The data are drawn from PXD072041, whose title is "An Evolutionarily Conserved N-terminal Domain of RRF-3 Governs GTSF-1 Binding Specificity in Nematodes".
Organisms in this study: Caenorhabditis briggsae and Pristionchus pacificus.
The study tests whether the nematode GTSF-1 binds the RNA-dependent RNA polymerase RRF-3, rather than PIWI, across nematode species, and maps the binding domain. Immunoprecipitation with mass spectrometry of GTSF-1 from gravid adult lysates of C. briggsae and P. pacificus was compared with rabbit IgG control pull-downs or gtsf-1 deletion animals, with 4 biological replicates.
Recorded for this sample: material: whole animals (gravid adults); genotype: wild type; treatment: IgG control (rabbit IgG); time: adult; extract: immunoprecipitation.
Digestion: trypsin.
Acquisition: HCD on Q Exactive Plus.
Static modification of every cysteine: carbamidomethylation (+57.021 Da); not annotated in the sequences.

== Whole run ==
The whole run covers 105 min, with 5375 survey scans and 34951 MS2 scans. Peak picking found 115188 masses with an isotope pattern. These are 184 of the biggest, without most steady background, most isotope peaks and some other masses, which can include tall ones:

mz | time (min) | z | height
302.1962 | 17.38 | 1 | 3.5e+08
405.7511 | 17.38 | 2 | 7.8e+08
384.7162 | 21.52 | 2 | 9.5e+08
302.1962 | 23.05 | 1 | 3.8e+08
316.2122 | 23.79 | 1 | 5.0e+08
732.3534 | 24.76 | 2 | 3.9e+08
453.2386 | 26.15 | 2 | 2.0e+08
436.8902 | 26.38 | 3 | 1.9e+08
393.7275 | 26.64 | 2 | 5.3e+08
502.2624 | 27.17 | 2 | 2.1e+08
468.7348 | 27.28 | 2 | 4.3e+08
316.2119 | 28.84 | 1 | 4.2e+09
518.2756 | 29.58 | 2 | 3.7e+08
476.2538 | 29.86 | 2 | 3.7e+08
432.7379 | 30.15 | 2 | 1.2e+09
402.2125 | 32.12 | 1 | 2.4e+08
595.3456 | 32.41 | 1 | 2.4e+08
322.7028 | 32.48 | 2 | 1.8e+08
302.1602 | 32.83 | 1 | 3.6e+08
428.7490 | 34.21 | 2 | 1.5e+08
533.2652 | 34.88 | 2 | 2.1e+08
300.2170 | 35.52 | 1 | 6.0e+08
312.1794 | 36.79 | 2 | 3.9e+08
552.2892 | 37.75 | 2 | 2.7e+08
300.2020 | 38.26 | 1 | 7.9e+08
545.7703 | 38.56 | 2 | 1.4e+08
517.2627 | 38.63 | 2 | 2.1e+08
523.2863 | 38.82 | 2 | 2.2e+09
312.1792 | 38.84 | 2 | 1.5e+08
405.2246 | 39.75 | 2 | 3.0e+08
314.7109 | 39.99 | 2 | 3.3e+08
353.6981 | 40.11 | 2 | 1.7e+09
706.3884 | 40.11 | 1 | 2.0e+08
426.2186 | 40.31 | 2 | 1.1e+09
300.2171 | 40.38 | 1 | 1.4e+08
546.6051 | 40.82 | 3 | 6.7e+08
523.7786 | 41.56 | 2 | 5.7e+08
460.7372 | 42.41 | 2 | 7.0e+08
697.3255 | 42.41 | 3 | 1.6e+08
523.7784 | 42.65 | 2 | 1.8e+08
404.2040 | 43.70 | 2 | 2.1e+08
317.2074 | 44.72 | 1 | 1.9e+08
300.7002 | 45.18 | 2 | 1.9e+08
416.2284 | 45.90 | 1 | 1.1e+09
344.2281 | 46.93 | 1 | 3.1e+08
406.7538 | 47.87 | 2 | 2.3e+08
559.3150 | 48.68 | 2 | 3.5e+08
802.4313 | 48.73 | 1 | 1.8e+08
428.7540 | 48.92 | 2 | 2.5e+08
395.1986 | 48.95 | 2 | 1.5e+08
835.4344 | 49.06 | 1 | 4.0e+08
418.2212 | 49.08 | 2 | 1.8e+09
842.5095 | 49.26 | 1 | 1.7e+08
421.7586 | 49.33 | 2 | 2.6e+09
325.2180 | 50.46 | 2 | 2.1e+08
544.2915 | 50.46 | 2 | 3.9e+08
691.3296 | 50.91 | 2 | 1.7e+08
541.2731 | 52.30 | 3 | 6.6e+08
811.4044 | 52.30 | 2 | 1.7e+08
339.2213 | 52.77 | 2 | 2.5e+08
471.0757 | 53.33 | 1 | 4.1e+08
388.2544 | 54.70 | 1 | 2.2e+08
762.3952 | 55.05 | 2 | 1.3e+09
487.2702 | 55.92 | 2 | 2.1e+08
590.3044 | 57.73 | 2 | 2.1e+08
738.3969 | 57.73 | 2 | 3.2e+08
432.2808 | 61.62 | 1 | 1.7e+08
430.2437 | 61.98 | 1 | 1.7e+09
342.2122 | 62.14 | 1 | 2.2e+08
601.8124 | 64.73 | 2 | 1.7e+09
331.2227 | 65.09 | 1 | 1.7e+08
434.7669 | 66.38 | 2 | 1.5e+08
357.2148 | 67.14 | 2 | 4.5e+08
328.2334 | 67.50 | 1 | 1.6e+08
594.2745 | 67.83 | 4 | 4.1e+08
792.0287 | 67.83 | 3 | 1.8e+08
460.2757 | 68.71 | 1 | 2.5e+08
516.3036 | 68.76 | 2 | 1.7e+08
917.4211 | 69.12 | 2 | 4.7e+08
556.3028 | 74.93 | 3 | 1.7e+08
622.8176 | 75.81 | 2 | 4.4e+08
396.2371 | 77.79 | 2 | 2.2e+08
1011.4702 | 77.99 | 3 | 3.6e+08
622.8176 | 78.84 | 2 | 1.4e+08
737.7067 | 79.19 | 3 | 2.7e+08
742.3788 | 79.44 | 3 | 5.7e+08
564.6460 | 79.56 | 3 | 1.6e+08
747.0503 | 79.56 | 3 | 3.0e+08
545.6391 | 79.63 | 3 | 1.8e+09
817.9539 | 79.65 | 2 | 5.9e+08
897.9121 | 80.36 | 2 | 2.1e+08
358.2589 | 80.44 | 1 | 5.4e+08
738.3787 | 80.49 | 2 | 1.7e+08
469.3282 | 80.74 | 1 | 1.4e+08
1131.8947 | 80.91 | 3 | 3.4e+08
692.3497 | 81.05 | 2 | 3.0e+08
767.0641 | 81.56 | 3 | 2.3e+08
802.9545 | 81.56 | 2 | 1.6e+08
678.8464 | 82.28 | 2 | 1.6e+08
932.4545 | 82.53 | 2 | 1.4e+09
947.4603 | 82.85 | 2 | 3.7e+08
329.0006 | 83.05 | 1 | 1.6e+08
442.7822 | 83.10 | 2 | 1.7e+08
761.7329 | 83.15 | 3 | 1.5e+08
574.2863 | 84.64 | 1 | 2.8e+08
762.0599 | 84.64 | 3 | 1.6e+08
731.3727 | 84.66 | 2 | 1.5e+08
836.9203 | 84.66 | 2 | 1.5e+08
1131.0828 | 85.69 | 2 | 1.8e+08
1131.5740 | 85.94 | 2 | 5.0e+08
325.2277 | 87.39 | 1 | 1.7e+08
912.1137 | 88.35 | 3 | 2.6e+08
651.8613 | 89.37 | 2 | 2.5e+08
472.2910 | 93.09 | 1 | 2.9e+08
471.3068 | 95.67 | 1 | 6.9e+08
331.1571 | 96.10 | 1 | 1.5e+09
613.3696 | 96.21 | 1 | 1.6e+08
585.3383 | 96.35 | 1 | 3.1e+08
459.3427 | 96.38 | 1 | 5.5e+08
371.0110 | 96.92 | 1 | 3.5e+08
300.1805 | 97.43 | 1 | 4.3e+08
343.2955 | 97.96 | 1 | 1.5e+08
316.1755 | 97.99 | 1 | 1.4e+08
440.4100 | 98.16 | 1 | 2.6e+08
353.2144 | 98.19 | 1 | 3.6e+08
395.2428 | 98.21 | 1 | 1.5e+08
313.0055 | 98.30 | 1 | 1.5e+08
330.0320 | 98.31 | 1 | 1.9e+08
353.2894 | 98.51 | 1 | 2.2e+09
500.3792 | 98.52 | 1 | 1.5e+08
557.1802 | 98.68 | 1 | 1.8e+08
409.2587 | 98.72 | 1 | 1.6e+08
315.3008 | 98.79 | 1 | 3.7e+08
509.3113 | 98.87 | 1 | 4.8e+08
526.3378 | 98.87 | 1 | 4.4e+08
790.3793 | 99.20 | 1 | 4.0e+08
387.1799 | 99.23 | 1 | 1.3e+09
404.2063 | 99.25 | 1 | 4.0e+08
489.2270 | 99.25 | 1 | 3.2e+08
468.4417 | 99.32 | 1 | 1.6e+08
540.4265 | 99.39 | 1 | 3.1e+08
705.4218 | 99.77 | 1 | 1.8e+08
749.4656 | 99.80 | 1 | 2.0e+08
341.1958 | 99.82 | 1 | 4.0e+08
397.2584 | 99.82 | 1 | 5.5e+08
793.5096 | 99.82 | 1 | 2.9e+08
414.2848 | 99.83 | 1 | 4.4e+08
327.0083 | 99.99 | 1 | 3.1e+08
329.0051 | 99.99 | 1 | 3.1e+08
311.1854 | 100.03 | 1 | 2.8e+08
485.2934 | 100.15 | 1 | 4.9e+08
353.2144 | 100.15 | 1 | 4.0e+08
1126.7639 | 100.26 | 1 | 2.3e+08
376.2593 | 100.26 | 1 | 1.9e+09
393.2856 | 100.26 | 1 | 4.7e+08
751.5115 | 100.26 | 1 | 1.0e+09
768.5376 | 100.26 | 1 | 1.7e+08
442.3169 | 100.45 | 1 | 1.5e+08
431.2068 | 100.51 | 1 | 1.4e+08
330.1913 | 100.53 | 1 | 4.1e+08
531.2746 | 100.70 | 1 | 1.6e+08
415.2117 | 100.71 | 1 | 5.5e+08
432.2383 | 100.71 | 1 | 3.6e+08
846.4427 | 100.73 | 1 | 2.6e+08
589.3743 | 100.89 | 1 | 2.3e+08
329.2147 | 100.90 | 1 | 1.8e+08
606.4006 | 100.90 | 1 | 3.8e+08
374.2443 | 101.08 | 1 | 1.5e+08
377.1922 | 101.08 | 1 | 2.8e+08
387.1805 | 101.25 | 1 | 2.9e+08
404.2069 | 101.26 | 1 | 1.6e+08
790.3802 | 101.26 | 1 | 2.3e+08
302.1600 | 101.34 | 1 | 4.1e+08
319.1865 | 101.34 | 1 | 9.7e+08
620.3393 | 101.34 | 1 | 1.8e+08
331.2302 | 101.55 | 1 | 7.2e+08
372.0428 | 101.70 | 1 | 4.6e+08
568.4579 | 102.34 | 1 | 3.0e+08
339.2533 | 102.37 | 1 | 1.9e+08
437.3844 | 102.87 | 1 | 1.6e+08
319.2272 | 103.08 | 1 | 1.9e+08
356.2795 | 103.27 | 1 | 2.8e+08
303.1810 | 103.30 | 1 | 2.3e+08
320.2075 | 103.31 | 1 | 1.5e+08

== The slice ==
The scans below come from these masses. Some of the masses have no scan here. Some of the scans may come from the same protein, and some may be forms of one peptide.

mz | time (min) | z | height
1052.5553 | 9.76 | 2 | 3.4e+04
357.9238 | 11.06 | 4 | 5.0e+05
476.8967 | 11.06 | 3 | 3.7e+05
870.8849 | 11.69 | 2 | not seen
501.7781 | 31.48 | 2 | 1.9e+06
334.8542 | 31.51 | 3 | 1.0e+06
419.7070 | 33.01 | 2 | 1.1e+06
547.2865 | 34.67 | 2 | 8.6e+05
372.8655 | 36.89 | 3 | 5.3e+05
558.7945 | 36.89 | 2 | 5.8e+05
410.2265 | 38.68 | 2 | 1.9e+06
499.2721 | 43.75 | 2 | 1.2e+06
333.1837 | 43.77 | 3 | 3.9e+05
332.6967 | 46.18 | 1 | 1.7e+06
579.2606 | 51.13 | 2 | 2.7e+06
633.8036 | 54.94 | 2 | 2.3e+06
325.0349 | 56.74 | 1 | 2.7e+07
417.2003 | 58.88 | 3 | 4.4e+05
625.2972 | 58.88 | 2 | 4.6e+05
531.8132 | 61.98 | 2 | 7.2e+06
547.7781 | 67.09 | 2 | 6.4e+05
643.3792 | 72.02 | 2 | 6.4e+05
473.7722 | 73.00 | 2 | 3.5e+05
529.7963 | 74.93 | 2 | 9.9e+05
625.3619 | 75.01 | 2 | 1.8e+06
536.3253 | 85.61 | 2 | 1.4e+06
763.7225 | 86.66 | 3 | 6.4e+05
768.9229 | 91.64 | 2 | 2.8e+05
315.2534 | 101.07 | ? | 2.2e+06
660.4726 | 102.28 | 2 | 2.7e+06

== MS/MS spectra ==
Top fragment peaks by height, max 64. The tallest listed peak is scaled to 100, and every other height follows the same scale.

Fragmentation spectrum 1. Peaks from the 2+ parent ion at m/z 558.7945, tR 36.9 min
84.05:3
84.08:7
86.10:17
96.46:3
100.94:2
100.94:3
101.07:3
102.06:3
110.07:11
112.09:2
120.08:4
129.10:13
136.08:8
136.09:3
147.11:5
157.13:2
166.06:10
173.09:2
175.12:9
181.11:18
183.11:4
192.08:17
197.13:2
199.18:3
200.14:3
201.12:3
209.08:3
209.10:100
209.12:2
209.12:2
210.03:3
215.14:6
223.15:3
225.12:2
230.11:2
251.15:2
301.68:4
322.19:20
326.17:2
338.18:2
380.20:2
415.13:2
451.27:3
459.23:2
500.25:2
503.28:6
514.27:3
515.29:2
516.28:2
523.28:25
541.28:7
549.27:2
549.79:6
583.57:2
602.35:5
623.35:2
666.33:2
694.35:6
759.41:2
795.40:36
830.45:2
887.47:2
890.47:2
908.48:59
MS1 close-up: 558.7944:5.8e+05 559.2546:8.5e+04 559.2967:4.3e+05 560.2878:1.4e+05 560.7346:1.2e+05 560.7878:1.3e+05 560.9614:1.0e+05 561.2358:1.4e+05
Fragment matches: y1+ = 175.12 | y2+ = 338.18 | y3+ = 451.27 | y5+ = 694.35 | y6+ = 795.40 | y7+ = 908.48 | y8++ = 523.28 | b2+ = 209.10 | b3+ = 322.19 | y7-H2O+ = 890.47 | y8-H2O++ = 514.27 | a2+ = 181.11 | precursor-H2O++ = 549.79 | int IT-H2O = 197.13 | int IT = 215.14 | int HI-CO = 223.15 | int HI = 251.15 | immonium E-H2O = 84.05 | immonium L/I = 86.10 | immonium E = 102.06 | immonium H = 110.07 | immonium R-NH3 = 112.09 | immonium Y = 136.08
Proposed sequence: AHITNELYR
Certainty: 99%

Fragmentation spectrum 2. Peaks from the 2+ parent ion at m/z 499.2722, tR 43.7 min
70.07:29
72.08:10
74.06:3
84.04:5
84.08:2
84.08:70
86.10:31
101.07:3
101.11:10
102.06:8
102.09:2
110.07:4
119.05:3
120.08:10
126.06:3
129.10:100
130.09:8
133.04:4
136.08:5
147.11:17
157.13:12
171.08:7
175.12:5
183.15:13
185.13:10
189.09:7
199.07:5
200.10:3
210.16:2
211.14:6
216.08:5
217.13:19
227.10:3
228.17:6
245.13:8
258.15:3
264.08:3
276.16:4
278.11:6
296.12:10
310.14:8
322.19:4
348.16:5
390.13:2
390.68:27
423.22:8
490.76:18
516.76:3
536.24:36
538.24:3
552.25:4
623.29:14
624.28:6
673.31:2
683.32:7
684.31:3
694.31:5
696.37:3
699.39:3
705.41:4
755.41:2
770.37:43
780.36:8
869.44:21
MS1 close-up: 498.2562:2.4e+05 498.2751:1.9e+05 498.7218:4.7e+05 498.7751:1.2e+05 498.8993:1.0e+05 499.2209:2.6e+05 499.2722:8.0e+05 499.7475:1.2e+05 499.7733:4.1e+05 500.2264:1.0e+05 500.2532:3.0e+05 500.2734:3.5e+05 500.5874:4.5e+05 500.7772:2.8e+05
Fragment matches: y1+ = 147.11 | y2+ = 276.16 | y3+ = 423.22 | y6+ = 770.37 | y7+ = 869.44 | b2+ = 228.17 | y1-H2O+ = 129.10 | y1-NH3+ = 130.09 | y2-H2O+ = 258.15 | b2-H2O+ = 210.16 | b2-NH3+ = 211.14 | a1+ = 101.11 | precursor-NH3++ = 490.76 | int FAE = 348.16 | immonium V = 72.08 | immonium E-H2O = 84.04 | immonium K-NH3 = 84.08 | immonium E = 102.06 | immonium F = 120.08
Proposed sequence: KVFAEFEK
Certainty: 85%

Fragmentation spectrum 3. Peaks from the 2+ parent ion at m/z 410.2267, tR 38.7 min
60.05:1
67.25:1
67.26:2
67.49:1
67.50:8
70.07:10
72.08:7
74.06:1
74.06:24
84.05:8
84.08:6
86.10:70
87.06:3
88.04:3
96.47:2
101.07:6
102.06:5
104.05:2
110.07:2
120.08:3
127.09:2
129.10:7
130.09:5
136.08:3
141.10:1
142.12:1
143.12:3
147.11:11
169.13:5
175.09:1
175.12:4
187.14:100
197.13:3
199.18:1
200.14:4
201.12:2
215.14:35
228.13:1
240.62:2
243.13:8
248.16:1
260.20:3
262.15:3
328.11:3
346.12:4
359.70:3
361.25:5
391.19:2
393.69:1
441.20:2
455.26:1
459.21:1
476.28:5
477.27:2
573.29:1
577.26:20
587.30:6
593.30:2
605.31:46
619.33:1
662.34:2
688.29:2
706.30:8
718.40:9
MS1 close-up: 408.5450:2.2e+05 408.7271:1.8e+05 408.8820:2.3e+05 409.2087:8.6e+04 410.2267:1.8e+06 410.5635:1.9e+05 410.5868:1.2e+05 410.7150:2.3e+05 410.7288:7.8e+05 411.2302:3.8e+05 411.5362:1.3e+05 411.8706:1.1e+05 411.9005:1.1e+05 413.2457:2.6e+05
Fragment matches: y1+ = 147.11 | y2+ = 260.20 | y3+ = 361.25 | y4+ = 476.28 | y5+ = 605.31 | y6+ = 718.40 | y6++ = 359.70 | b2+ = 215.14 | b4+ = 459.21 | y1-H2O+ = 129.10 | y1-NH3+ = 130.09 | y5-H2O+ = 587.30 | b2-H2O+ = 197.13 | b4-H2O+ = 441.20 | a1+ = 74.06 | a2+ = 187.14 | int LE = 243.13 | int EDT-H2O = 328.11 | int EDT = 346.12 | immonium E-H2O = 84.05 | immonium K-NH3 = 84.08 | immonium L/I = 86.10 | immonium D = 88.04 | immonium E = 102.06
Proposed sequence: TLEDTIK
Certainty: 99%

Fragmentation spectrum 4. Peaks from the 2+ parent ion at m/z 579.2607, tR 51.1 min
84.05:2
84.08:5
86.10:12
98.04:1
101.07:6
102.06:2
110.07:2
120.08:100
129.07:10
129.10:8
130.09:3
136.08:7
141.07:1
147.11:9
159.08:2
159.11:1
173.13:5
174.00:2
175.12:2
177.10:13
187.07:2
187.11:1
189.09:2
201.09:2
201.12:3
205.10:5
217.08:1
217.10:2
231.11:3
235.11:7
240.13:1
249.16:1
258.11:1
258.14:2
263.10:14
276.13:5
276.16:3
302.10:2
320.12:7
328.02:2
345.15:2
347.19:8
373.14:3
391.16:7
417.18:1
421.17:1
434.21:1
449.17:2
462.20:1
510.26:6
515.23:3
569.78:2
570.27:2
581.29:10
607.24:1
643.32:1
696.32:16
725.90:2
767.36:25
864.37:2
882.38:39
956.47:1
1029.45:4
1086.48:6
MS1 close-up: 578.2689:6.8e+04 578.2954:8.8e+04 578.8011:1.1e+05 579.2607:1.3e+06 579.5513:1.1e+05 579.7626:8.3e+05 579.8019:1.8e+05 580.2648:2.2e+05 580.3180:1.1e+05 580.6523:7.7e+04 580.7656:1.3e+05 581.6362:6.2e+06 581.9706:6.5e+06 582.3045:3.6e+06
Fragment matches: y1+ = 147.11 | y2+ = 276.16 | y3+ = 347.19 | y4+ = 510.26 | y5+ = 581.29 | y6+ = 696.32 | y7+ = 767.36 | y8+ = 882.38 | y9+ = 1029.45 | y9++ = 515.23 | y10+ = 1086.48 | b2+ = 129.07 | b3+ = 276.13 | b4+ = 391.16 | b5+ = 462.20 | y1-H2O+ = 129.10 | y1-NH3+ = 130.09 | y2-H2O+ = 258.14 | y8-H2O+ = 864.37 | a2+ = 101.07 | a5+ = 434.21 | int DA-CO = 159.08 | int GF-CO = 177.10 | int DA = 187.07 | int AE = 201.09 | int GF = 205.10 | int AY = 235.11 | int ADA = 258.11 | int FD = 263.10 | int DAD = 302.10 | int GFD = 320.12 | int DADA = 373.14 | int ADAY = 421.17 | int FDAD = 449.17 | immonium E-H2O = 84.05 | immonium K-NH3 = 84.08 | immonium E = 102.06 | immonium F = 120.08 | immonium Y = 136.08
Proposed sequence: AGFDADAYAEK
Certainty: 99%

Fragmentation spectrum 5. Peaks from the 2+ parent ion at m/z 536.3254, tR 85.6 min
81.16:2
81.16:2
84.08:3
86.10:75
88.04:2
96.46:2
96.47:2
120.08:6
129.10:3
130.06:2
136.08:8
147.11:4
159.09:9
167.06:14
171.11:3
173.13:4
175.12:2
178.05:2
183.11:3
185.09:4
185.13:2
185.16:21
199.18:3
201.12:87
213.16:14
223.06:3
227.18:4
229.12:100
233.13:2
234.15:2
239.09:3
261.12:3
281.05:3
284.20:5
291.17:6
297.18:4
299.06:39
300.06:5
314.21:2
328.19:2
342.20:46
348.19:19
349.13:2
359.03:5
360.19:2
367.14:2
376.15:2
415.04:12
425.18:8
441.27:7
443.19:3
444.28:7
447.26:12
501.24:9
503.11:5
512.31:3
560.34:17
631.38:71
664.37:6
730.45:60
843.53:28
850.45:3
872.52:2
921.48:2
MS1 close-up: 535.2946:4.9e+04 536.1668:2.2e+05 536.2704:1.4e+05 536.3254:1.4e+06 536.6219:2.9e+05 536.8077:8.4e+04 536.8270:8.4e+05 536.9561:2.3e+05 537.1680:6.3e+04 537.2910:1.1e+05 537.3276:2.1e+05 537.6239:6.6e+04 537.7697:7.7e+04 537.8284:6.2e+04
Fragment matches: y1+ = 147.11 | y2+ = 234.15 | y3+ = 291.17 | y4+ = 348.19 | y5+ = 447.26 | y6+ = 560.34 | y7+ = 631.38 | y8+ = 730.45 | y9+ = 843.53 | b2+ = 229.12 | b3+ = 342.20 | b4+ = 441.27 | b5+ = 512.31 | y1-H2O+ = 129.10 | a1+ = 88.04 | a2+ = 201.12 | a3+ = 314.21 | int VA = 171.11 | int AL = 185.13 | int LV-CO = 185.16 | int LL-CO = 199.18 | int LV = 213.16 | int LL = 227.18 | int LVA = 284.20 | immonium K-NH3 = 84.08 | immonium L/I = 86.10
Proposed sequence: DLLVALVGGSK
Certainty: 99%

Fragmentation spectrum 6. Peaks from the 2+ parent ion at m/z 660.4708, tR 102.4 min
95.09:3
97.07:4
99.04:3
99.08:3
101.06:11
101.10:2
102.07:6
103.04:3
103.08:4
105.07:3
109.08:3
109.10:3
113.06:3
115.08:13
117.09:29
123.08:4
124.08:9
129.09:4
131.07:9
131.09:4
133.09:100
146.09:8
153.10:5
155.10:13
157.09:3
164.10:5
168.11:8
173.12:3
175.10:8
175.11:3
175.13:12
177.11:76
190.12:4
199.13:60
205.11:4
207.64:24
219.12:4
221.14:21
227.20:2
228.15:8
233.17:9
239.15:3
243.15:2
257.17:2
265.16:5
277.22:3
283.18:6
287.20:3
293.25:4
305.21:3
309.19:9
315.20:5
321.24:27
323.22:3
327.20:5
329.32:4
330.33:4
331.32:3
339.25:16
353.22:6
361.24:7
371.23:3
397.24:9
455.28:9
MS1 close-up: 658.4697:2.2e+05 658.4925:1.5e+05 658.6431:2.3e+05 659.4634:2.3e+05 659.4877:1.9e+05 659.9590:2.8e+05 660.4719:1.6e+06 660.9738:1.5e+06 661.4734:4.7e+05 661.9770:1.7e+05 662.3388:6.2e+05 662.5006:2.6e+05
Fragment matches: no ion series assigned
Proposed sequence: unidentified

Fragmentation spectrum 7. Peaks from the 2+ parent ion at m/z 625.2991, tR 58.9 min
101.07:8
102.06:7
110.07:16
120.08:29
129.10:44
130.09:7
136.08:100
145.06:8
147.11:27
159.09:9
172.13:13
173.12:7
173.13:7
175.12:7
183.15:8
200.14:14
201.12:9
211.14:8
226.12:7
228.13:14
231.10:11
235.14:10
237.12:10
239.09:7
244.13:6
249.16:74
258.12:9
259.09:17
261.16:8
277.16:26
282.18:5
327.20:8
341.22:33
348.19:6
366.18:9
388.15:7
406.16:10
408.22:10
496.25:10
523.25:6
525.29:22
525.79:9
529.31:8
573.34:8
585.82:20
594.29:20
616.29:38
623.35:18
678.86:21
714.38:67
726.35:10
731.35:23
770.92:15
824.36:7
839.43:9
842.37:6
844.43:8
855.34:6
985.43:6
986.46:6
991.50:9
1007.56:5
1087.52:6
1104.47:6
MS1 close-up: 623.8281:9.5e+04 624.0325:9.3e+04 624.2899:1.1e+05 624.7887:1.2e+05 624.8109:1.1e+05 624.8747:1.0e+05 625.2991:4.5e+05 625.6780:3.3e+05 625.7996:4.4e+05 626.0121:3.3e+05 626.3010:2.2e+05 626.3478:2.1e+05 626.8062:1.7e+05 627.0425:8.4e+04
Fragment matches: y1+ = 147.11 | y2+ = 261.16 | y3+ = 408.22 | y4+ = 523.25 | y5+ = 594.29 | y6+ = 731.35 | y6++ = 366.18 | y7+ = 844.43 | y8+ = 991.50 | y8++ = 496.25 | b2+ = 259.09 | b3+ = 406.16 | b7+ = 842.37 | y1-H2O+ = 129.10 | y1-NH3+ = 130.09 | y2-NH3+ = 244.13 | b3-H2O+ = 388.15 | b7-H2O+ = 824.36 | a1+ = 102.06 | a2+ = 231.10 | precursor-H2O++ = 616.29 | immonium H = 110.07 | immonium F = 120.08
Proposed sequence: EEFLHADFNK
Certainty: 99%

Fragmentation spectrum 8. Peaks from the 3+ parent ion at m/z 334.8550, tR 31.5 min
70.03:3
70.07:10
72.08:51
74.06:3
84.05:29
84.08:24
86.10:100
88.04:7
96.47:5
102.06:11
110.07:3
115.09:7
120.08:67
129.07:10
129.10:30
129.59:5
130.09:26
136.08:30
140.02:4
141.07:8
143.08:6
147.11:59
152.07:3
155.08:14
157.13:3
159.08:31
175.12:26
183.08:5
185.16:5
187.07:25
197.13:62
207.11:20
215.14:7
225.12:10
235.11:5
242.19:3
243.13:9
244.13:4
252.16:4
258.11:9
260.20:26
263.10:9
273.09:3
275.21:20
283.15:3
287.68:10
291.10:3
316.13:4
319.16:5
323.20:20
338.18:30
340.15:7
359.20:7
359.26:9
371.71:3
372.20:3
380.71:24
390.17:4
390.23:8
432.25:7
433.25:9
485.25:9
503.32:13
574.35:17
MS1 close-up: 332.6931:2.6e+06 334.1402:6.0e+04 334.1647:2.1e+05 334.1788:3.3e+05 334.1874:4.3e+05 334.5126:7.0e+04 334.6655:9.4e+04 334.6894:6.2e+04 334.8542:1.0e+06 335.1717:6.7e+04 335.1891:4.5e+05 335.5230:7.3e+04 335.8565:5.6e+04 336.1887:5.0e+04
Fragment matches: y1+ = 147.11 | y1++ = 74.06 | y2+ = 275.21 | y3+ = 390.23 | y4+ = 503.32 | y4++ = 252.16 | y5+ = 574.35 | y5++ = 287.68 | y6++ = 323.20 | y7++ = 380.71 | y1-H2O+ = 129.10 | y1-NH3+ = 130.09 | y2-NH3++ = 129.59 | y7-H2O++ = 371.71 | y7-NH3++ = 372.20 | b2-H2O+ = 225.12 | b3-H2O+ = 340.15 | a1+ = 102.06 | a2+ = 215.14 | int DAA = 258.11 | immonium E-H2O = 84.05 | immonium K-NH3 = 84.08 | immonium L/I = 86.10 | immonium D = 88.04
Proposed sequence: ELDAALDKK
Certainty: 99%

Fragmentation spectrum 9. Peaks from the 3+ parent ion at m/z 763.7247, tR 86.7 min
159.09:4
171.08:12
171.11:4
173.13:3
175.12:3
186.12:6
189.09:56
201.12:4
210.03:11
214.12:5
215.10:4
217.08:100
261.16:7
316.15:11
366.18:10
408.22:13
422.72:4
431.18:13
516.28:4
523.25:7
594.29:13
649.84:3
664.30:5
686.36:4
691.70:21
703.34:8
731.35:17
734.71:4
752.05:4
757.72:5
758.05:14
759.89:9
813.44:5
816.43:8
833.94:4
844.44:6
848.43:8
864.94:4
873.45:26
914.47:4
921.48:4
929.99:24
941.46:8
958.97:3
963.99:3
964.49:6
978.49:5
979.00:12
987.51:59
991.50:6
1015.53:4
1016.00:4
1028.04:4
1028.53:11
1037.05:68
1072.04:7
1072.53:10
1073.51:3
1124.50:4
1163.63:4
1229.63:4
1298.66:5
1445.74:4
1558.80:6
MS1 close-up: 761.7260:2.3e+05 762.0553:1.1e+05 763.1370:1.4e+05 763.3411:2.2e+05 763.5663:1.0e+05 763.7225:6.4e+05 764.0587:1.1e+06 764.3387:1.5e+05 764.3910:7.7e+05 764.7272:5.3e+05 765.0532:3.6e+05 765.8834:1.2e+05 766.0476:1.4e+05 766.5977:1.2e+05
Compared with scan 7, the neutral mass is about 1039.57 Da heavier. Recurring here: scan 7's y2+, y3+, y4+, y5+, y6+, y6++, y7+ and y8+. Moved by the same mass: that scan's b2+ to 1298.66 (b11+ here), b3+ to 1445.74 (b12+ here).
Fragment matches: y2+ = 261.16 | y3+ = 408.22 | y4+ = 523.25 | y5+ = 594.29 | y6+ = 731.35 | y6++ = 366.18 | y7+ = 844.44 | y7++ = 422.72 | y8+ = 991.50 | y11++ = 703.34 | y12++ = 759.89 | y13++ = 816.43 | y14++ = 873.45 | y15++ = 929.99 | y16++ = 987.51 | y17++ = 1037.05 | y17+++ = 691.70 | y18+++ = 734.71 | b2+ = 217.08 | b3+ = 316.15 | b4+ = 431.18 | b11+ = 1298.66 | b11++ = 649.84 | b12+ = 1445.74 | b13+ = 1558.80 | b14++ = 848.43 | b16++ = 941.46 | b18++ = 1072.04 | y14-NH3++ = 864.94 | y15-NH3++ = 921.48 | y16-NH3++ = 979.00 | y17-H2O++ = 1028.04 | y17-NH3++ = 1028.53 | a2+ = 189.09 | precursor-H2O+++ = 757.72 | precursor-NH3+++ = 758.05 | int VD = 215.10 | b18++ M+1 = 1072.53
Proposed sequence: SEVDLNLIREEFLHADFNK
Certainty: 99%

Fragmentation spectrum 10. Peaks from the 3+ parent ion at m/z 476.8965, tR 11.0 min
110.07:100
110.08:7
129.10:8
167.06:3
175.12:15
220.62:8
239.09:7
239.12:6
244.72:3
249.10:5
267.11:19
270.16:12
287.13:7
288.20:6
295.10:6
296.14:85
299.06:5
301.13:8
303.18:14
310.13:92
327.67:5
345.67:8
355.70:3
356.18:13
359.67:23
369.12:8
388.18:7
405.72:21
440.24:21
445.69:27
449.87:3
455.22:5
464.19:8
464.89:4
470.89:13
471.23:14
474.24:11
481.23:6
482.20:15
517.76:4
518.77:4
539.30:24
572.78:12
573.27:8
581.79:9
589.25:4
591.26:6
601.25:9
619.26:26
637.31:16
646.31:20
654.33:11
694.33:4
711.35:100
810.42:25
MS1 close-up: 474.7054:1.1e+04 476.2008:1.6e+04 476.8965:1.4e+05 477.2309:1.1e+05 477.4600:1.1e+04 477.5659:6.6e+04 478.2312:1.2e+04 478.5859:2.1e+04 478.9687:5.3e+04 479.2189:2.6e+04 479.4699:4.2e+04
Fragment matches: y1+ = 175.12 | y2+ = 303.18 | y3+ = 440.24 | y3++ = 220.62 | y4+ = 539.30 | y4++ = 270.16 | y5+ = 654.33 | y5++ = 327.67 | y6+ = 711.35 | y6++ = 356.18 | y7+ = 810.42 | y7++ = 405.72 | y8++ = 474.24 | y9++ = 517.76 | y10++ = 581.79 | y11++ = 646.31 | b2+ = 267.11 | b4+ = 482.20 | b5+ = 619.26 | b5++ = 310.13 | b6++ = 359.67 | b7++ = 388.18 | b8++ = 445.69 | y5-NH3+ = 637.31 | y6-NH3+ = 694.33 | y10-H2O++ = 572.78 | y10-NH3++ = 573.27 | b2-H2O+ = 249.10 | b4-H2O+ = 464.19 | b5-H2O+ = 601.25 | b5-H2O++ = 301.13 | a2+ = 239.12 | precursor-H2O+++ = 470.89 | immonium H = 110.07 | precursor-H2O+++ M+1 = 471.23
Proposed sequence: HEQSHVGDVHQR
Certainty: 99%

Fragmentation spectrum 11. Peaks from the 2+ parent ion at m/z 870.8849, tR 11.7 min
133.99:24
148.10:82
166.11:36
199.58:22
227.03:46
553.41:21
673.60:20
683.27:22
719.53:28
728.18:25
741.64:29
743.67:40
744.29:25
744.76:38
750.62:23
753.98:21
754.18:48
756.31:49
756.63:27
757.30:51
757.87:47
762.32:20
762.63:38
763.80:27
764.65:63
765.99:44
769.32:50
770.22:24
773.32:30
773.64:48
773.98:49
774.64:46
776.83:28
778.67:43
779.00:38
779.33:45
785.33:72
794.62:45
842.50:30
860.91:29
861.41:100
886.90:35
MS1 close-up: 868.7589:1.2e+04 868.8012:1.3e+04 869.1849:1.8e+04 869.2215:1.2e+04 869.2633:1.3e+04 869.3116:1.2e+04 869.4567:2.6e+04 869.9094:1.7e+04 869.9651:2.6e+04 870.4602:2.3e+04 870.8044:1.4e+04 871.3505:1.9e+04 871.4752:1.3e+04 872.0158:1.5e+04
Fragment matches: no ion series assigned
Proposed sequence: no reliable match

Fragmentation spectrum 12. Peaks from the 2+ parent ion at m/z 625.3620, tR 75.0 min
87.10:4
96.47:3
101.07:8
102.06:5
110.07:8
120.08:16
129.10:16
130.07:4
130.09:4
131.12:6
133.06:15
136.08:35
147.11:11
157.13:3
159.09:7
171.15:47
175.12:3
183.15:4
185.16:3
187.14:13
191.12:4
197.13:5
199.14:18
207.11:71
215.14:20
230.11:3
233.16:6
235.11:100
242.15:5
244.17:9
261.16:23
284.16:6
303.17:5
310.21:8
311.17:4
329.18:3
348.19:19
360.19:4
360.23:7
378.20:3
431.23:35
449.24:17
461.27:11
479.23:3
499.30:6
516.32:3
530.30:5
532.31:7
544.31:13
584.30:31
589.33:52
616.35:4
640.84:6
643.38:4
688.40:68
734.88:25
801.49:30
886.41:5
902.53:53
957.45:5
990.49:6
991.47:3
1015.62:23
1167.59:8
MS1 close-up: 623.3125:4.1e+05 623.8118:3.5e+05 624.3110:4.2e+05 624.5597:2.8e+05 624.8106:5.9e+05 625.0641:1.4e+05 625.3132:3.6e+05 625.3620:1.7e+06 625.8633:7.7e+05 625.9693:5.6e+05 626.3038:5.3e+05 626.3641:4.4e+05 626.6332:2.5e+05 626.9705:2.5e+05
Fragment matches: y1+ = 147.11 | y2+ = 261.16 | y4+ = 461.27 | y5+ = 532.31 | y6+ = 589.33 | y7+ = 688.40 | y8+ = 801.49 | y9+ = 902.53 | y10+ = 1015.62 | b2+ = 235.11 | b3+ = 348.19 | b4+ = 449.24 | y1-H2O+ = 129.10 | y1-NH3+ = 130.09 | y10-H2O++ = 499.30 | b4-H2O+ = 431.23 | b5-H2O+ = 544.31 | b6-H2O+ = 643.38 | a2+ = 207.11 | precursor-H2O++ = 616.35 | int LT-CO = 187.14 | int LT-H2O = 197.13 | int LT = 215.14 | int GAT = 230.11 | int VGAT = 329.18 | int YLT-H2O = 360.19 | int YLT = 378.20 | immonium Y = 136.08
Proposed sequence: AYLTIVGATVNK
Certainty: 99%

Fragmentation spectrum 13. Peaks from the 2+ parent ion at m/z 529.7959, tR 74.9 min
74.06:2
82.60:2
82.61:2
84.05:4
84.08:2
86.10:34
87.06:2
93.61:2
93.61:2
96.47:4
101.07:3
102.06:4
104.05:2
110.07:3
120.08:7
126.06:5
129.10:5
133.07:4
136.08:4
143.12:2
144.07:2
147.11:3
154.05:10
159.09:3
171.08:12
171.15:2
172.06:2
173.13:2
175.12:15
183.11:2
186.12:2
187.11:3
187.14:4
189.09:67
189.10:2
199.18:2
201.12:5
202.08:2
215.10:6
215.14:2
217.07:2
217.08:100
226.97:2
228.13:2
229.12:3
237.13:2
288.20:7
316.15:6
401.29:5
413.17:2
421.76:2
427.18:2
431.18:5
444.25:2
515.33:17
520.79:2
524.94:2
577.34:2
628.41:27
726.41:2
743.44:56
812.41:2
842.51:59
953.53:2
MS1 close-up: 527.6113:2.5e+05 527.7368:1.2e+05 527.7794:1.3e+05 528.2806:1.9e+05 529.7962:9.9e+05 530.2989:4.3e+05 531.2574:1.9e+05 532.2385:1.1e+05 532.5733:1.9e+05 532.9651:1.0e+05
Against scan 9, this peptide measures about 1230.58 Da lighter. Recurring here: scan 9's b2+, b3+ and b4+. Moved by the same mass, divided by the ion's charge: scan 9's y17++ to 421.76 (y7++ here).
Fragment matches: y1+ = 175.12 | y2+ = 288.20 | y3+ = 401.29 | y4+ = 515.33 | y5+ = 628.41 | y6+ = 743.44 | y7+ = 842.51 | y7++ = 421.76 | b2+ = 217.08 | b3+ = 316.15 | b4+ = 431.18 | y6-NH3+ = 726.41 | y8-H2O+ = 953.53 | b4-H2O+ = 413.17 | a2+ = 189.09 | precursor-H2O++ = 520.79 | int VD-CO = 187.11 | int EV-CO = 201.12 | int VD = 215.10 | int LN = 228.13 | int EV = 229.12 | immonium E-H2O = 84.05 | immonium L/I = 86.10 | immonium N = 87.06 | immonium E = 102.06
Proposed sequence: SEVDLNLIR
Certainty: 99%

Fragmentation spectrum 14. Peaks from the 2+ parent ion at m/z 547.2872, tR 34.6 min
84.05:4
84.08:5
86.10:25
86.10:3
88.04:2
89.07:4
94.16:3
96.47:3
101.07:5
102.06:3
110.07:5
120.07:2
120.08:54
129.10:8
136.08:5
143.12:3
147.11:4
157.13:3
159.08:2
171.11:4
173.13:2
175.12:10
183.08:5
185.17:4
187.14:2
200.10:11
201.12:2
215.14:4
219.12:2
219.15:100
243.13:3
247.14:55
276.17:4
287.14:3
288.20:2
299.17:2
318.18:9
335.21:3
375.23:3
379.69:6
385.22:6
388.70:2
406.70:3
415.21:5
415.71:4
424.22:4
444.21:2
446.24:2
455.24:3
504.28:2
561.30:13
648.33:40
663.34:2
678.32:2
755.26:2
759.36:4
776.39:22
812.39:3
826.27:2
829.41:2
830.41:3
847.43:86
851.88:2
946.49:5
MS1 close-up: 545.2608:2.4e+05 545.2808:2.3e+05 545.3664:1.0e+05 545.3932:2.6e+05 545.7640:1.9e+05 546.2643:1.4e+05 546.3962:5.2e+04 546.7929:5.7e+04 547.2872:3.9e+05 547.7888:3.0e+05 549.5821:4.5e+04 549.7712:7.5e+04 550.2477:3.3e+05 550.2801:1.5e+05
Fragment matches: y1+ = 175.12 | y2+ = 276.17 | y3+ = 375.23 | y4+ = 504.28 | y5+ = 561.30 | y6+ = 648.33 | y7+ = 776.39 | y7++ = 388.70 | y8+ = 847.43 | y8++ = 424.22 | y9+ = 946.49 | b2+ = 247.14 | b3+ = 318.18 | b4+ = 446.24 | y7-NH3+ = 759.36 | y7-H2O++ = 379.69 | y8-H2O+ = 829.41 | y8-NH3+ = 830.41 | y8-H2O++ = 415.21 | y8-NH3++ = 415.71 | a2+ = 219.15 | int VA-CO = 143.12 | int VA = 171.11 | int VT-CO = 173.13 | int AQ = 200.10 | int VT = 201.12 | int AQS = 287.14 | int VAQ = 299.17 | immonium E-H2O = 84.05 | immonium Q = 101.07 | immonium E = 102.06 | immonium F = 120.08
Proposed sequence: FVAQSGEVTR
Certainty: 99%

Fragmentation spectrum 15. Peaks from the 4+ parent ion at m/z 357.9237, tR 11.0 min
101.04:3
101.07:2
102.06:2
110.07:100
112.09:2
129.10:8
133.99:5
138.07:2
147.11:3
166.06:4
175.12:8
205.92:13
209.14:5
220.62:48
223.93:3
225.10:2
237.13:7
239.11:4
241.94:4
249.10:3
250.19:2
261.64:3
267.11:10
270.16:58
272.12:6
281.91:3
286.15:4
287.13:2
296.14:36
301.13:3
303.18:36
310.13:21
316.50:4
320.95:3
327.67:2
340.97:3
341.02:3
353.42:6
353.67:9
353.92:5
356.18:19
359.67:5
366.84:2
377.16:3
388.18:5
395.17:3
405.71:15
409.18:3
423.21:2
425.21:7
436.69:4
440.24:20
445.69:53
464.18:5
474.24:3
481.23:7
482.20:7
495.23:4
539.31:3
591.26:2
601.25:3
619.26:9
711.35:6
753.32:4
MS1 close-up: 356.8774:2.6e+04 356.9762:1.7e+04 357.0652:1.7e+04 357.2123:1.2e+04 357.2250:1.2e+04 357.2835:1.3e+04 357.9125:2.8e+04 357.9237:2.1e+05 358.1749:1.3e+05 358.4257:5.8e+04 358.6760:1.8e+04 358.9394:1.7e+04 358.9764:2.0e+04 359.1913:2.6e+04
Same neutral mass as scan 10, in a different charge state and at about the same time. The peaks in common include that scan's y3++, y4+, y4++, y5++, y6+, y6++, y7++ and y8++.
Fragment matches: y1+ = 175.12 | y2+ = 303.18 | y3+ = 440.24 | y3++ = 220.62 | y4+ = 539.31 | y4++ = 270.16 | y5++ = 327.67 | y6+ = 711.35 | y6++ = 356.18 | y7++ = 405.71 | y8++ = 474.24 | y8+++ = 316.50 | b2+ = 267.11 | b3+ = 395.17 | b4+ = 482.20 | b5+ = 619.26 | b5++ = 310.13 | b6++ = 359.67 | b7++ = 388.18 | b8++ = 445.69 | b9++ = 495.23 | y2-NH3+ = 286.15 | y3-NH3+ = 423.21 | y4-NH3++ = 261.64 | b2-H2O+ = 249.10 | b3-H2O+ = 377.16 | b5-H2O+ = 601.25 | b5-H2O++ = 301.13 | b8-H2O++ = 436.69 | a2+ = 239.11 | a5+ = 591.26 | precursor-H2O++++ = 353.42 | precursor-NH3++++ = 353.67 | int HV-CO = 209.14 | int SH = 225.10 | int HV = 237.13 | int VGD = 272.12 | int HVGD = 409.18 | immonium Q = 101.07 | immonium E = 102.06 | immonium H = 110.07 | immonium R-NH3 = 112.09 | precursor-NH3++++ M+1 = 353.92
Proposed sequence: HEQSHVGDVHQR
Certainty: 99%

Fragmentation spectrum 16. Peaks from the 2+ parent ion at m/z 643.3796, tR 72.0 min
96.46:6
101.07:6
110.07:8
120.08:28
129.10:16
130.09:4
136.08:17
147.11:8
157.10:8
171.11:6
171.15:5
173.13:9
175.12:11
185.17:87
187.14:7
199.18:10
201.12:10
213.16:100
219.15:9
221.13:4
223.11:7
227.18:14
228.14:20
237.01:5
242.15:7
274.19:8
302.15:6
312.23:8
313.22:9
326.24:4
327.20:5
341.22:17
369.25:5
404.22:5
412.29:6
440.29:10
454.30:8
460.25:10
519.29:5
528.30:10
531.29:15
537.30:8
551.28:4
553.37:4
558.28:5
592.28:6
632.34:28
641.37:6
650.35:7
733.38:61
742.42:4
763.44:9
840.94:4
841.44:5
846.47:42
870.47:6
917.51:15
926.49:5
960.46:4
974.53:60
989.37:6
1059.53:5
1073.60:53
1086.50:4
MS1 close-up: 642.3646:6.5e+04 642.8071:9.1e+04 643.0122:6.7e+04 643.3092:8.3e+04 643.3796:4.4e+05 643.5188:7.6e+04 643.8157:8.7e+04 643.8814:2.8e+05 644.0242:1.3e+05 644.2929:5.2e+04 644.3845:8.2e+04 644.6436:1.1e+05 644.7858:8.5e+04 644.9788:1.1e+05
Fragment matches: y1+ = 175.12 | y2+ = 274.19 | y4+ = 460.25 | y5+ = 531.29 | y6+ = 632.34 | y7+ = 733.38 | y8+ = 846.47 | y9+ = 917.51 | y10+ = 974.53 | y11+ = 1073.60 | y11++ = 537.30 | b2+ = 213.16 | b3+ = 312.23 | b4+ = 369.25 | b5+ = 440.29 | b6+ = 553.37 | y11-H2O++ = 528.30 | a2+ = 185.17 | a5+ = 412.29 | int VG-CO = 129.10 | int VG = 157.10 | int VGA = 228.14 | int GAL = 242.15 | int VVGA = 327.20 | int VGAL = 341.22
Proposed sequence: LVVGALTTAGEVR
Certainty: 99%

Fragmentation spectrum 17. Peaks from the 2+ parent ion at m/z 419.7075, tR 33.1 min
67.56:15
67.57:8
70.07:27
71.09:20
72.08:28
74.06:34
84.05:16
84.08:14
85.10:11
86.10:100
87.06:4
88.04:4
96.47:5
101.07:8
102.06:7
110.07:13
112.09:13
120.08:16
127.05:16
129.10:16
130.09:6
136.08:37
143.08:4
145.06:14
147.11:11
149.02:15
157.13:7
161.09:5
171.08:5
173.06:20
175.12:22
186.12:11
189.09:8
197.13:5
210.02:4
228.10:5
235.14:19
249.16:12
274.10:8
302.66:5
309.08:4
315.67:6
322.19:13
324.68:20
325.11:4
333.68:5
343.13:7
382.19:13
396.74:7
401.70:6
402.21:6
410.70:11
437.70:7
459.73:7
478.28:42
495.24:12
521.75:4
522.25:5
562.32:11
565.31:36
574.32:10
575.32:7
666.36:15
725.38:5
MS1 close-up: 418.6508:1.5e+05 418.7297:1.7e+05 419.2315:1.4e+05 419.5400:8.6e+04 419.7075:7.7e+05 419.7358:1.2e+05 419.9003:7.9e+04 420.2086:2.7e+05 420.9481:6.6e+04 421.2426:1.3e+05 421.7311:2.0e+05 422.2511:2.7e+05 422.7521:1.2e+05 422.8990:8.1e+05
Fragment matches: y1+ = 175.12 | y2+ = 322.19 | y4+ = 478.28 | y5+ = 565.31 | y6+ = 666.36 | y6++ = 333.68 | b2+ = 173.06 | b3+ = 274.10 | y6-H2O++ = 324.68 | y7-H2O++ = 382.19 | b4-H2O+ = 343.13 | a2+ = 145.06 | precursor-H2O++ = 410.70 | immonium V = 72.08 | immonium T = 74.06 | immonium D = 88.04 | immonium R-NH3 = 112.09 | immonium F = 120.08
Proposed sequence: GDTSGVFR
Certainty: 75%

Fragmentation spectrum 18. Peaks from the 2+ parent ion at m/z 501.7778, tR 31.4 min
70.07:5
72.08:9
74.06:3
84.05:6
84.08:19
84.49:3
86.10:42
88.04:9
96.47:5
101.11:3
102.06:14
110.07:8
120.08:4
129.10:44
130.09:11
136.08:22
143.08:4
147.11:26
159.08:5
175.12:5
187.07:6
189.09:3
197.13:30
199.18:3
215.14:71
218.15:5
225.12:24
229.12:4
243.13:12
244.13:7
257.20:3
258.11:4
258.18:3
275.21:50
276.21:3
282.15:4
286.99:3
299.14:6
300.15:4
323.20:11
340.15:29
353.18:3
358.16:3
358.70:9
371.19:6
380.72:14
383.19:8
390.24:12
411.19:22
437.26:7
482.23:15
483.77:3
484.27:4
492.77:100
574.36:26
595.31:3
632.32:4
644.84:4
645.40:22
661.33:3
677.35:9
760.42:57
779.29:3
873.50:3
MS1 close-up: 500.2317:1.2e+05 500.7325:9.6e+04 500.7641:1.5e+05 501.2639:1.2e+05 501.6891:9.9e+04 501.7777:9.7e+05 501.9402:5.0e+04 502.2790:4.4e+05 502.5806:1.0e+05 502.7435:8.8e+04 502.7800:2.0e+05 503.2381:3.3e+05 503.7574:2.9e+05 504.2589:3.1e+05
The same neutral mass as scan 8, at another charge and at about the same time. Shared peaks include scan 8's y1+, y2+, y3+, y5+, y6++ and y7++.
Fragment matches: y1+ = 147.11 | y2+ = 275.21 | y3+ = 390.24 | y5+ = 574.36 | y6+ = 645.40 | y6++ = 323.20 | y7+ = 760.42 | y7++ = 380.72 | y8+ = 873.50 | y8++ = 437.26 | b2+ = 243.13 | b3+ = 358.16 | y1-H2O+ = 129.10 | y1-NH3+ = 130.09 | y2-H2O+ = 257.20 | y2-NH3+ = 258.18 | b2-H2O+ = 225.12 | b3-H2O+ = 340.15 | b4-H2O+ = 411.19 | b5-H2O+ = 482.23 | b6-H2O+ = 595.31 | a1+ = 102.06 | a2+ = 215.14 | precursor-H2O++ = 492.77 | int AA = 143.08 | int DA-CO = 159.08 | int DA = 187.07 | int LD = 229.12 | int DK = 244.13 | int DAA = 258.11 | int LDA = 300.15 | int LDAA = 371.19 | immonium E-H2O = 84.05 | immonium K-NH3 = 84.08 | immonium L/I = 86.10 | immonium D = 88.04 | immonium K = 101.11
Proposed sequence: ELDAALDKK
Certainty: 99%

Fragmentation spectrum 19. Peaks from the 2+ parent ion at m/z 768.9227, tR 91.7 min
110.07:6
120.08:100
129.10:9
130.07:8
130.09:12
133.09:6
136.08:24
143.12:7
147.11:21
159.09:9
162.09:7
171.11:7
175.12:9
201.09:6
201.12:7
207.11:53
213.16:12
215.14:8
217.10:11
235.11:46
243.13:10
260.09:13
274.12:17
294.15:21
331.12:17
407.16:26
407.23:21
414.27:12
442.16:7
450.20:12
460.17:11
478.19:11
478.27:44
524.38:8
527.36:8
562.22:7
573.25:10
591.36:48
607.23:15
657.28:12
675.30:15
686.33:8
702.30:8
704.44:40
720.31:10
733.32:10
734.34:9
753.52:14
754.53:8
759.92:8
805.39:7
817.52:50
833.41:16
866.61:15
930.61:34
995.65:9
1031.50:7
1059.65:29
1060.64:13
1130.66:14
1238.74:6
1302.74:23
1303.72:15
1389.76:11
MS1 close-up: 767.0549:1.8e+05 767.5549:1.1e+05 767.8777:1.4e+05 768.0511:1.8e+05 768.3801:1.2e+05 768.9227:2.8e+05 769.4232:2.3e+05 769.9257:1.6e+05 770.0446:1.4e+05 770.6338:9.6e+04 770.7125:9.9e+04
Fragment matches: y1+ = 147.11 | y2+ = 294.15 | y3+ = 407.23 | y4+ = 478.27 | y5+ = 591.36 | y6+ = 704.44 | y7+ = 817.52 | y8+ = 930.61 | y9+ = 1059.65 | y12+ = 1302.74 | y13+ = 1389.76 | b2+ = 235.11 | b4+ = 407.16 | b5+ = 478.19 | b6+ = 607.23 | b7+ = 720.31 | b8+ = 833.41 | y1-H2O+ = 129.10 | y1-NH3+ = 130.09 | y4-CH4SO+ = 414.27 | y5-CH4SO+ = 527.36 | y7-CH4SO+ = 753.52 | y8-CH4SO+ = 866.61 | y9-CH4SO+ = 995.65 | y12-CH4SO+ = 1238.74 | b2-H2O+ = 217.10 | b3-H2O+ = 274.12 | a2+ = 207.11 | a5+ = 450.20 | precursor-H2O++ = 759.92 | int AE = 201.09 | int EL-CO = 215.14 | int EL = 243.13 | int SGD = 260.09 | int SGDA = 331.12 | immonium F = 120.08
Proposed sequence: FSGDAELLILALM[+15.9949]K
Certainty: 99%

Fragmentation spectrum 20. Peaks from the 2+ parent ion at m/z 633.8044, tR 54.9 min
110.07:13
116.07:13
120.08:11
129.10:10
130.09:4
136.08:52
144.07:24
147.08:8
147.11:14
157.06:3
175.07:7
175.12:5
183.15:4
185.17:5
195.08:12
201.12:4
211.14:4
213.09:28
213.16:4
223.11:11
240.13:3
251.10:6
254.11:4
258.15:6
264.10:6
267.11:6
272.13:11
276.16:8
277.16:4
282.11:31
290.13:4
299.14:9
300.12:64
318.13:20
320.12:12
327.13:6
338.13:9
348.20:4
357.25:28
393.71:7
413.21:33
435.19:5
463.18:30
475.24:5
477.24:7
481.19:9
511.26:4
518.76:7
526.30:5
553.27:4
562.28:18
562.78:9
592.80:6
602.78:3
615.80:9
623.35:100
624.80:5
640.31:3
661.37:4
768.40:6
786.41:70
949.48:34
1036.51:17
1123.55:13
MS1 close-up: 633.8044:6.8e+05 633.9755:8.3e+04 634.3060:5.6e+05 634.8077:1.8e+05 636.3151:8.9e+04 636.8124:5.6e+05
Fragment matches: y1+ = 147.11 | y2+ = 276.16 | y3+ = 413.21 | y4+ = 526.30 | y5+ = 623.35 | y6+ = 786.41 | y6++ = 393.71 | y7+ = 949.48 | y7++ = 475.24 | y8+ = 1036.51 | y8++ = 518.76 | y9+ = 1123.55 | b1+ = 144.07 | b3+ = 318.13 | b4+ = 481.19 | y1-H2O+ = 129.10 | y1-NH3+ = 130.09 | y2-H2O+ = 258.15 | y6-H2O+ = 768.40 | y9-H2O++ = 553.27 | b2-H2O+ = 213.09 | b3-H2O+ = 300.12 | b4-H2O+ = 463.18 | a1+ = 116.07 | a3+ = 290.13 | precursor-H2O++ = 624.80 | int SS-CO = 147.08 | int SS-H2O = 157.06 | int SS = 175.07 | int PI-CO = 183.15 | int PI = 211.14 | int SY-CO = 223.11 | int SY = 251.10 | int HE = 267.11 | int YY-CO = 299.14 | int SSY-H2O = 320.12 | int YY = 327.13 | int SSY = 338.13 | int PIH = 348.20 | int PIHE = 477.24 | int YPIH = 511.26 | immonium H = 110.07 | immonium Y = 136.08
Proposed sequence: [+42.0106]-TSSYYPIHEK
Certainty: 99%

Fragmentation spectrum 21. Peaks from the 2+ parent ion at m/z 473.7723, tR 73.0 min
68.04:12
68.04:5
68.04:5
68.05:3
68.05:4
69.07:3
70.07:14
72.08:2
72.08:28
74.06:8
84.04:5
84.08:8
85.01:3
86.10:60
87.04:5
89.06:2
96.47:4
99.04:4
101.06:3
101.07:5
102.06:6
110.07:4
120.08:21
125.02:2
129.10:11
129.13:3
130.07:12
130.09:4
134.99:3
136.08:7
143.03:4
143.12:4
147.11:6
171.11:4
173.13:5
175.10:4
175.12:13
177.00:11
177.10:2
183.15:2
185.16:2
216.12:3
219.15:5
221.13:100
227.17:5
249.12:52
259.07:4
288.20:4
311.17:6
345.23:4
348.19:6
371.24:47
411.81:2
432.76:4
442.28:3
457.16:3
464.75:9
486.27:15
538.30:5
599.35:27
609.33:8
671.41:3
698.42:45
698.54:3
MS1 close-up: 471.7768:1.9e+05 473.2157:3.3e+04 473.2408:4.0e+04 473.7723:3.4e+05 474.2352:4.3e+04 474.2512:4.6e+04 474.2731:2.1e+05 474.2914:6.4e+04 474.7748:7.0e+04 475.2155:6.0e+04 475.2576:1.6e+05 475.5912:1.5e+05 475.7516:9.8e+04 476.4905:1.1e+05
Fragment matches: y1+ = 175.12 | y3+ = 371.24 | y4+ = 486.27 | y5+ = 599.35 | y6+ = 698.42 | b2+ = 249.12 | b3+ = 348.19 | a1+ = 74.06 | a2+ = 221.13 | immonium P = 70.07 | immonium V = 72.08 | immonium L/I = 86.10 | immonium F = 120.08
Proposed sequence: TFVLDPVR
Certainty: 98%

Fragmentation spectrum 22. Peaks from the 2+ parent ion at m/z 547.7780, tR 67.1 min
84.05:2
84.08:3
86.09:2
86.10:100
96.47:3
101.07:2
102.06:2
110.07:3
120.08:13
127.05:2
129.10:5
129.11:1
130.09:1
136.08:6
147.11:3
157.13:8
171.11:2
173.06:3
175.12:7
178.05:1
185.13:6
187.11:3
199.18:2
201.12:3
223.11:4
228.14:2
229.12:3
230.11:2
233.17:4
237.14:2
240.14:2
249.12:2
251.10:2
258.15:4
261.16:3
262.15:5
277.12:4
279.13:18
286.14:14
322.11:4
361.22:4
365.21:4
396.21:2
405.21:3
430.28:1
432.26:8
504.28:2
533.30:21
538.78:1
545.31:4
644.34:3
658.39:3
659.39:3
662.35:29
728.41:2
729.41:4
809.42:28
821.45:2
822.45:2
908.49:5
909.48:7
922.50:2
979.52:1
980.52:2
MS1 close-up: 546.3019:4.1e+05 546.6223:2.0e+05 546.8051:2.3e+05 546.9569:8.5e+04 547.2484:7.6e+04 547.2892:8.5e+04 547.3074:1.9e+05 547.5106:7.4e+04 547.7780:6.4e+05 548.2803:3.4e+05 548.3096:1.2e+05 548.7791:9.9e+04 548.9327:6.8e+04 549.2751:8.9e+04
Fragment matches: y1+ = 175.12 | y2+ = 262.15 | y3+ = 361.22 | y4+ = 432.26 | y5+ = 533.30 | y6+ = 662.35 | y7+ = 809.42 | y7++ = 405.21 | y8+ = 922.50 | b2+ = 173.06 | b3+ = 286.14 | y6-H2O+ = 644.34 | y7-H2O++ = 396.21 | a3+ = 258.15 | int AV = 171.11 | int VS = 187.11 | int DI-CO = 201.12 | int DI = 229.12 | int IF-CO = 233.17 | int FE-CO = 249.12 | int IF = 261.16 | int FE = 277.12 | immonium E-H2O = 84.05 | immonium L/I = 86.10 | immonium E = 102.06 | immonium F = 120.08
Proposed sequence: GDIFETAVSR
Certainty: 99%

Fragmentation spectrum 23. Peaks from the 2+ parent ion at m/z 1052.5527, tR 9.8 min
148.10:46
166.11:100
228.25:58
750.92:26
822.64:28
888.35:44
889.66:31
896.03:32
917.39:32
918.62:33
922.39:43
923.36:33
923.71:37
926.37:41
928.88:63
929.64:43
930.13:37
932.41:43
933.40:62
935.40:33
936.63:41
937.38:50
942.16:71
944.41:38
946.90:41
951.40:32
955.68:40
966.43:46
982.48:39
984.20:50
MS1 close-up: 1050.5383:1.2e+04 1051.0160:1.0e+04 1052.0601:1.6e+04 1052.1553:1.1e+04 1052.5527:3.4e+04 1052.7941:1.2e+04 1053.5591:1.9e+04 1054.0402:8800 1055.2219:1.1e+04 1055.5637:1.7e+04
Fragment matches: no ion series assigned
Proposed sequence: none found

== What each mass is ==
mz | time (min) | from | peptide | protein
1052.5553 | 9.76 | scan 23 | unlabelled | -
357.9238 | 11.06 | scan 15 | HEQSHVGDVHQR | Nuclear pore protein (A0A8R1V4D7)
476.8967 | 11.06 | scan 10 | HEQSHVGDVHQR | Nuclear pore protein (A0A8R1V4D7)
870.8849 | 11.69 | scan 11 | unlabelled | -
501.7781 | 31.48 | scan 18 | ELDAALDKK | Nex-1 (A0A2A6CHH4)
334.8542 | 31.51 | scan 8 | ELDAALDKK | Nex-1 (A0A2A6CHH4)
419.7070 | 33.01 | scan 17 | GDTSGVFR (uncertain) | Nex-1 (A0A2A6CHH4), if the peptide is right
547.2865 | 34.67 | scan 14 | FVAQSGEVTR | Nuclear pore protein (A0A8R1V4D7)
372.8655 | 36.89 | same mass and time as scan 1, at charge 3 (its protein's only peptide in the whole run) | AHITNELYR | Uncharacterized protein (A0A8R1YLW5) (rests on one peptide)
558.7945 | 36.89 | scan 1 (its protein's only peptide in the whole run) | AHITNELYR | Uncharacterized protein (A0A8R1YLW5) (rests on one peptide)
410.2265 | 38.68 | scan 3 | TLEDTIK | Nex-1 (A0A2A6CHH4)
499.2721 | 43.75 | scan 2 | KVFAEFEK | Nex-1 (A0A2A6CHH4)
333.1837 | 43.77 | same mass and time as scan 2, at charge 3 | KVFAEFEK | Nex-1 (A0A2A6CHH4)
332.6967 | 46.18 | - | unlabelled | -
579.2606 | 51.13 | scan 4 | AGFDADAYAEK | Nex-1 (A0A2A6CHH4)
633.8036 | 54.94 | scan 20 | [+42.0106]-TSSYYPIHEK | Nex-1 (A0A2A6CHH4)
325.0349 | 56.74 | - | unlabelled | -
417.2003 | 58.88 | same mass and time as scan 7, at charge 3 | EEFLHADFNK | Nex-1 (A0A2A6CHH4)
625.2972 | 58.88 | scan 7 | EEFLHADFNK | Nex-1 (A0A2A6CHH4)
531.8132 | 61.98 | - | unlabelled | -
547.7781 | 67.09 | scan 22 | GDIFETAVSR | Nuclear pore protein (A0A8R1V4D7)
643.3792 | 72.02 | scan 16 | LVVGALTTAGEVR | Nuclear pore protein (A0A8R1V4D7)
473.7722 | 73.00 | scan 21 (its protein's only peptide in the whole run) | TFVLDPVR | Elongation factor G, mitochondrial (A0A2A6BGE7) (rests on one peptide)
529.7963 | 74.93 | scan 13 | SEVDLNLIR | Nex-1 (A0A2A6CHH4)
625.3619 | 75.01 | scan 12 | AYLTIVGATVNK | Nex-1 (A0A2A6CHH4)
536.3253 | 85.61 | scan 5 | DLLVALVGGSK | Nex-1 (A0A2A6CHH4)
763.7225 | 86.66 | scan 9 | SEVDLNLIREEFLHADFNK | Nex-1 (A0A2A6CHH4)
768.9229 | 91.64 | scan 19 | FSGDAELLILALM[+15.9949]K | Nex-1 (A0A2A6CHH4)
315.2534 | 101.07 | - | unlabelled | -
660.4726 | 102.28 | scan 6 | unlabelled | -

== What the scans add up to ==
- Scans 2, 3, 4, 5, 7, 8, 9, 12, 13, 18, 19 and 20: 11 peptides of Nex-1 (WBGene00099462, A0A2A6CHH4, Pristionchus pacificus). These scans cover residues 2-22, 44-66, 134-144, 192-199, 220-231, 261-279 and 283-289 of its 308 residues. Scan 17 may belong here too.
- Scans 10, 14, 15, 16 and 22: 4 peptides of Nuclear pore protein (WBGene00304411, A0A8R1V4D7, Pristionchus pacificus). These scans cover residues 152-161, 344-355, 520-529 and 708-720 of its 762 residues.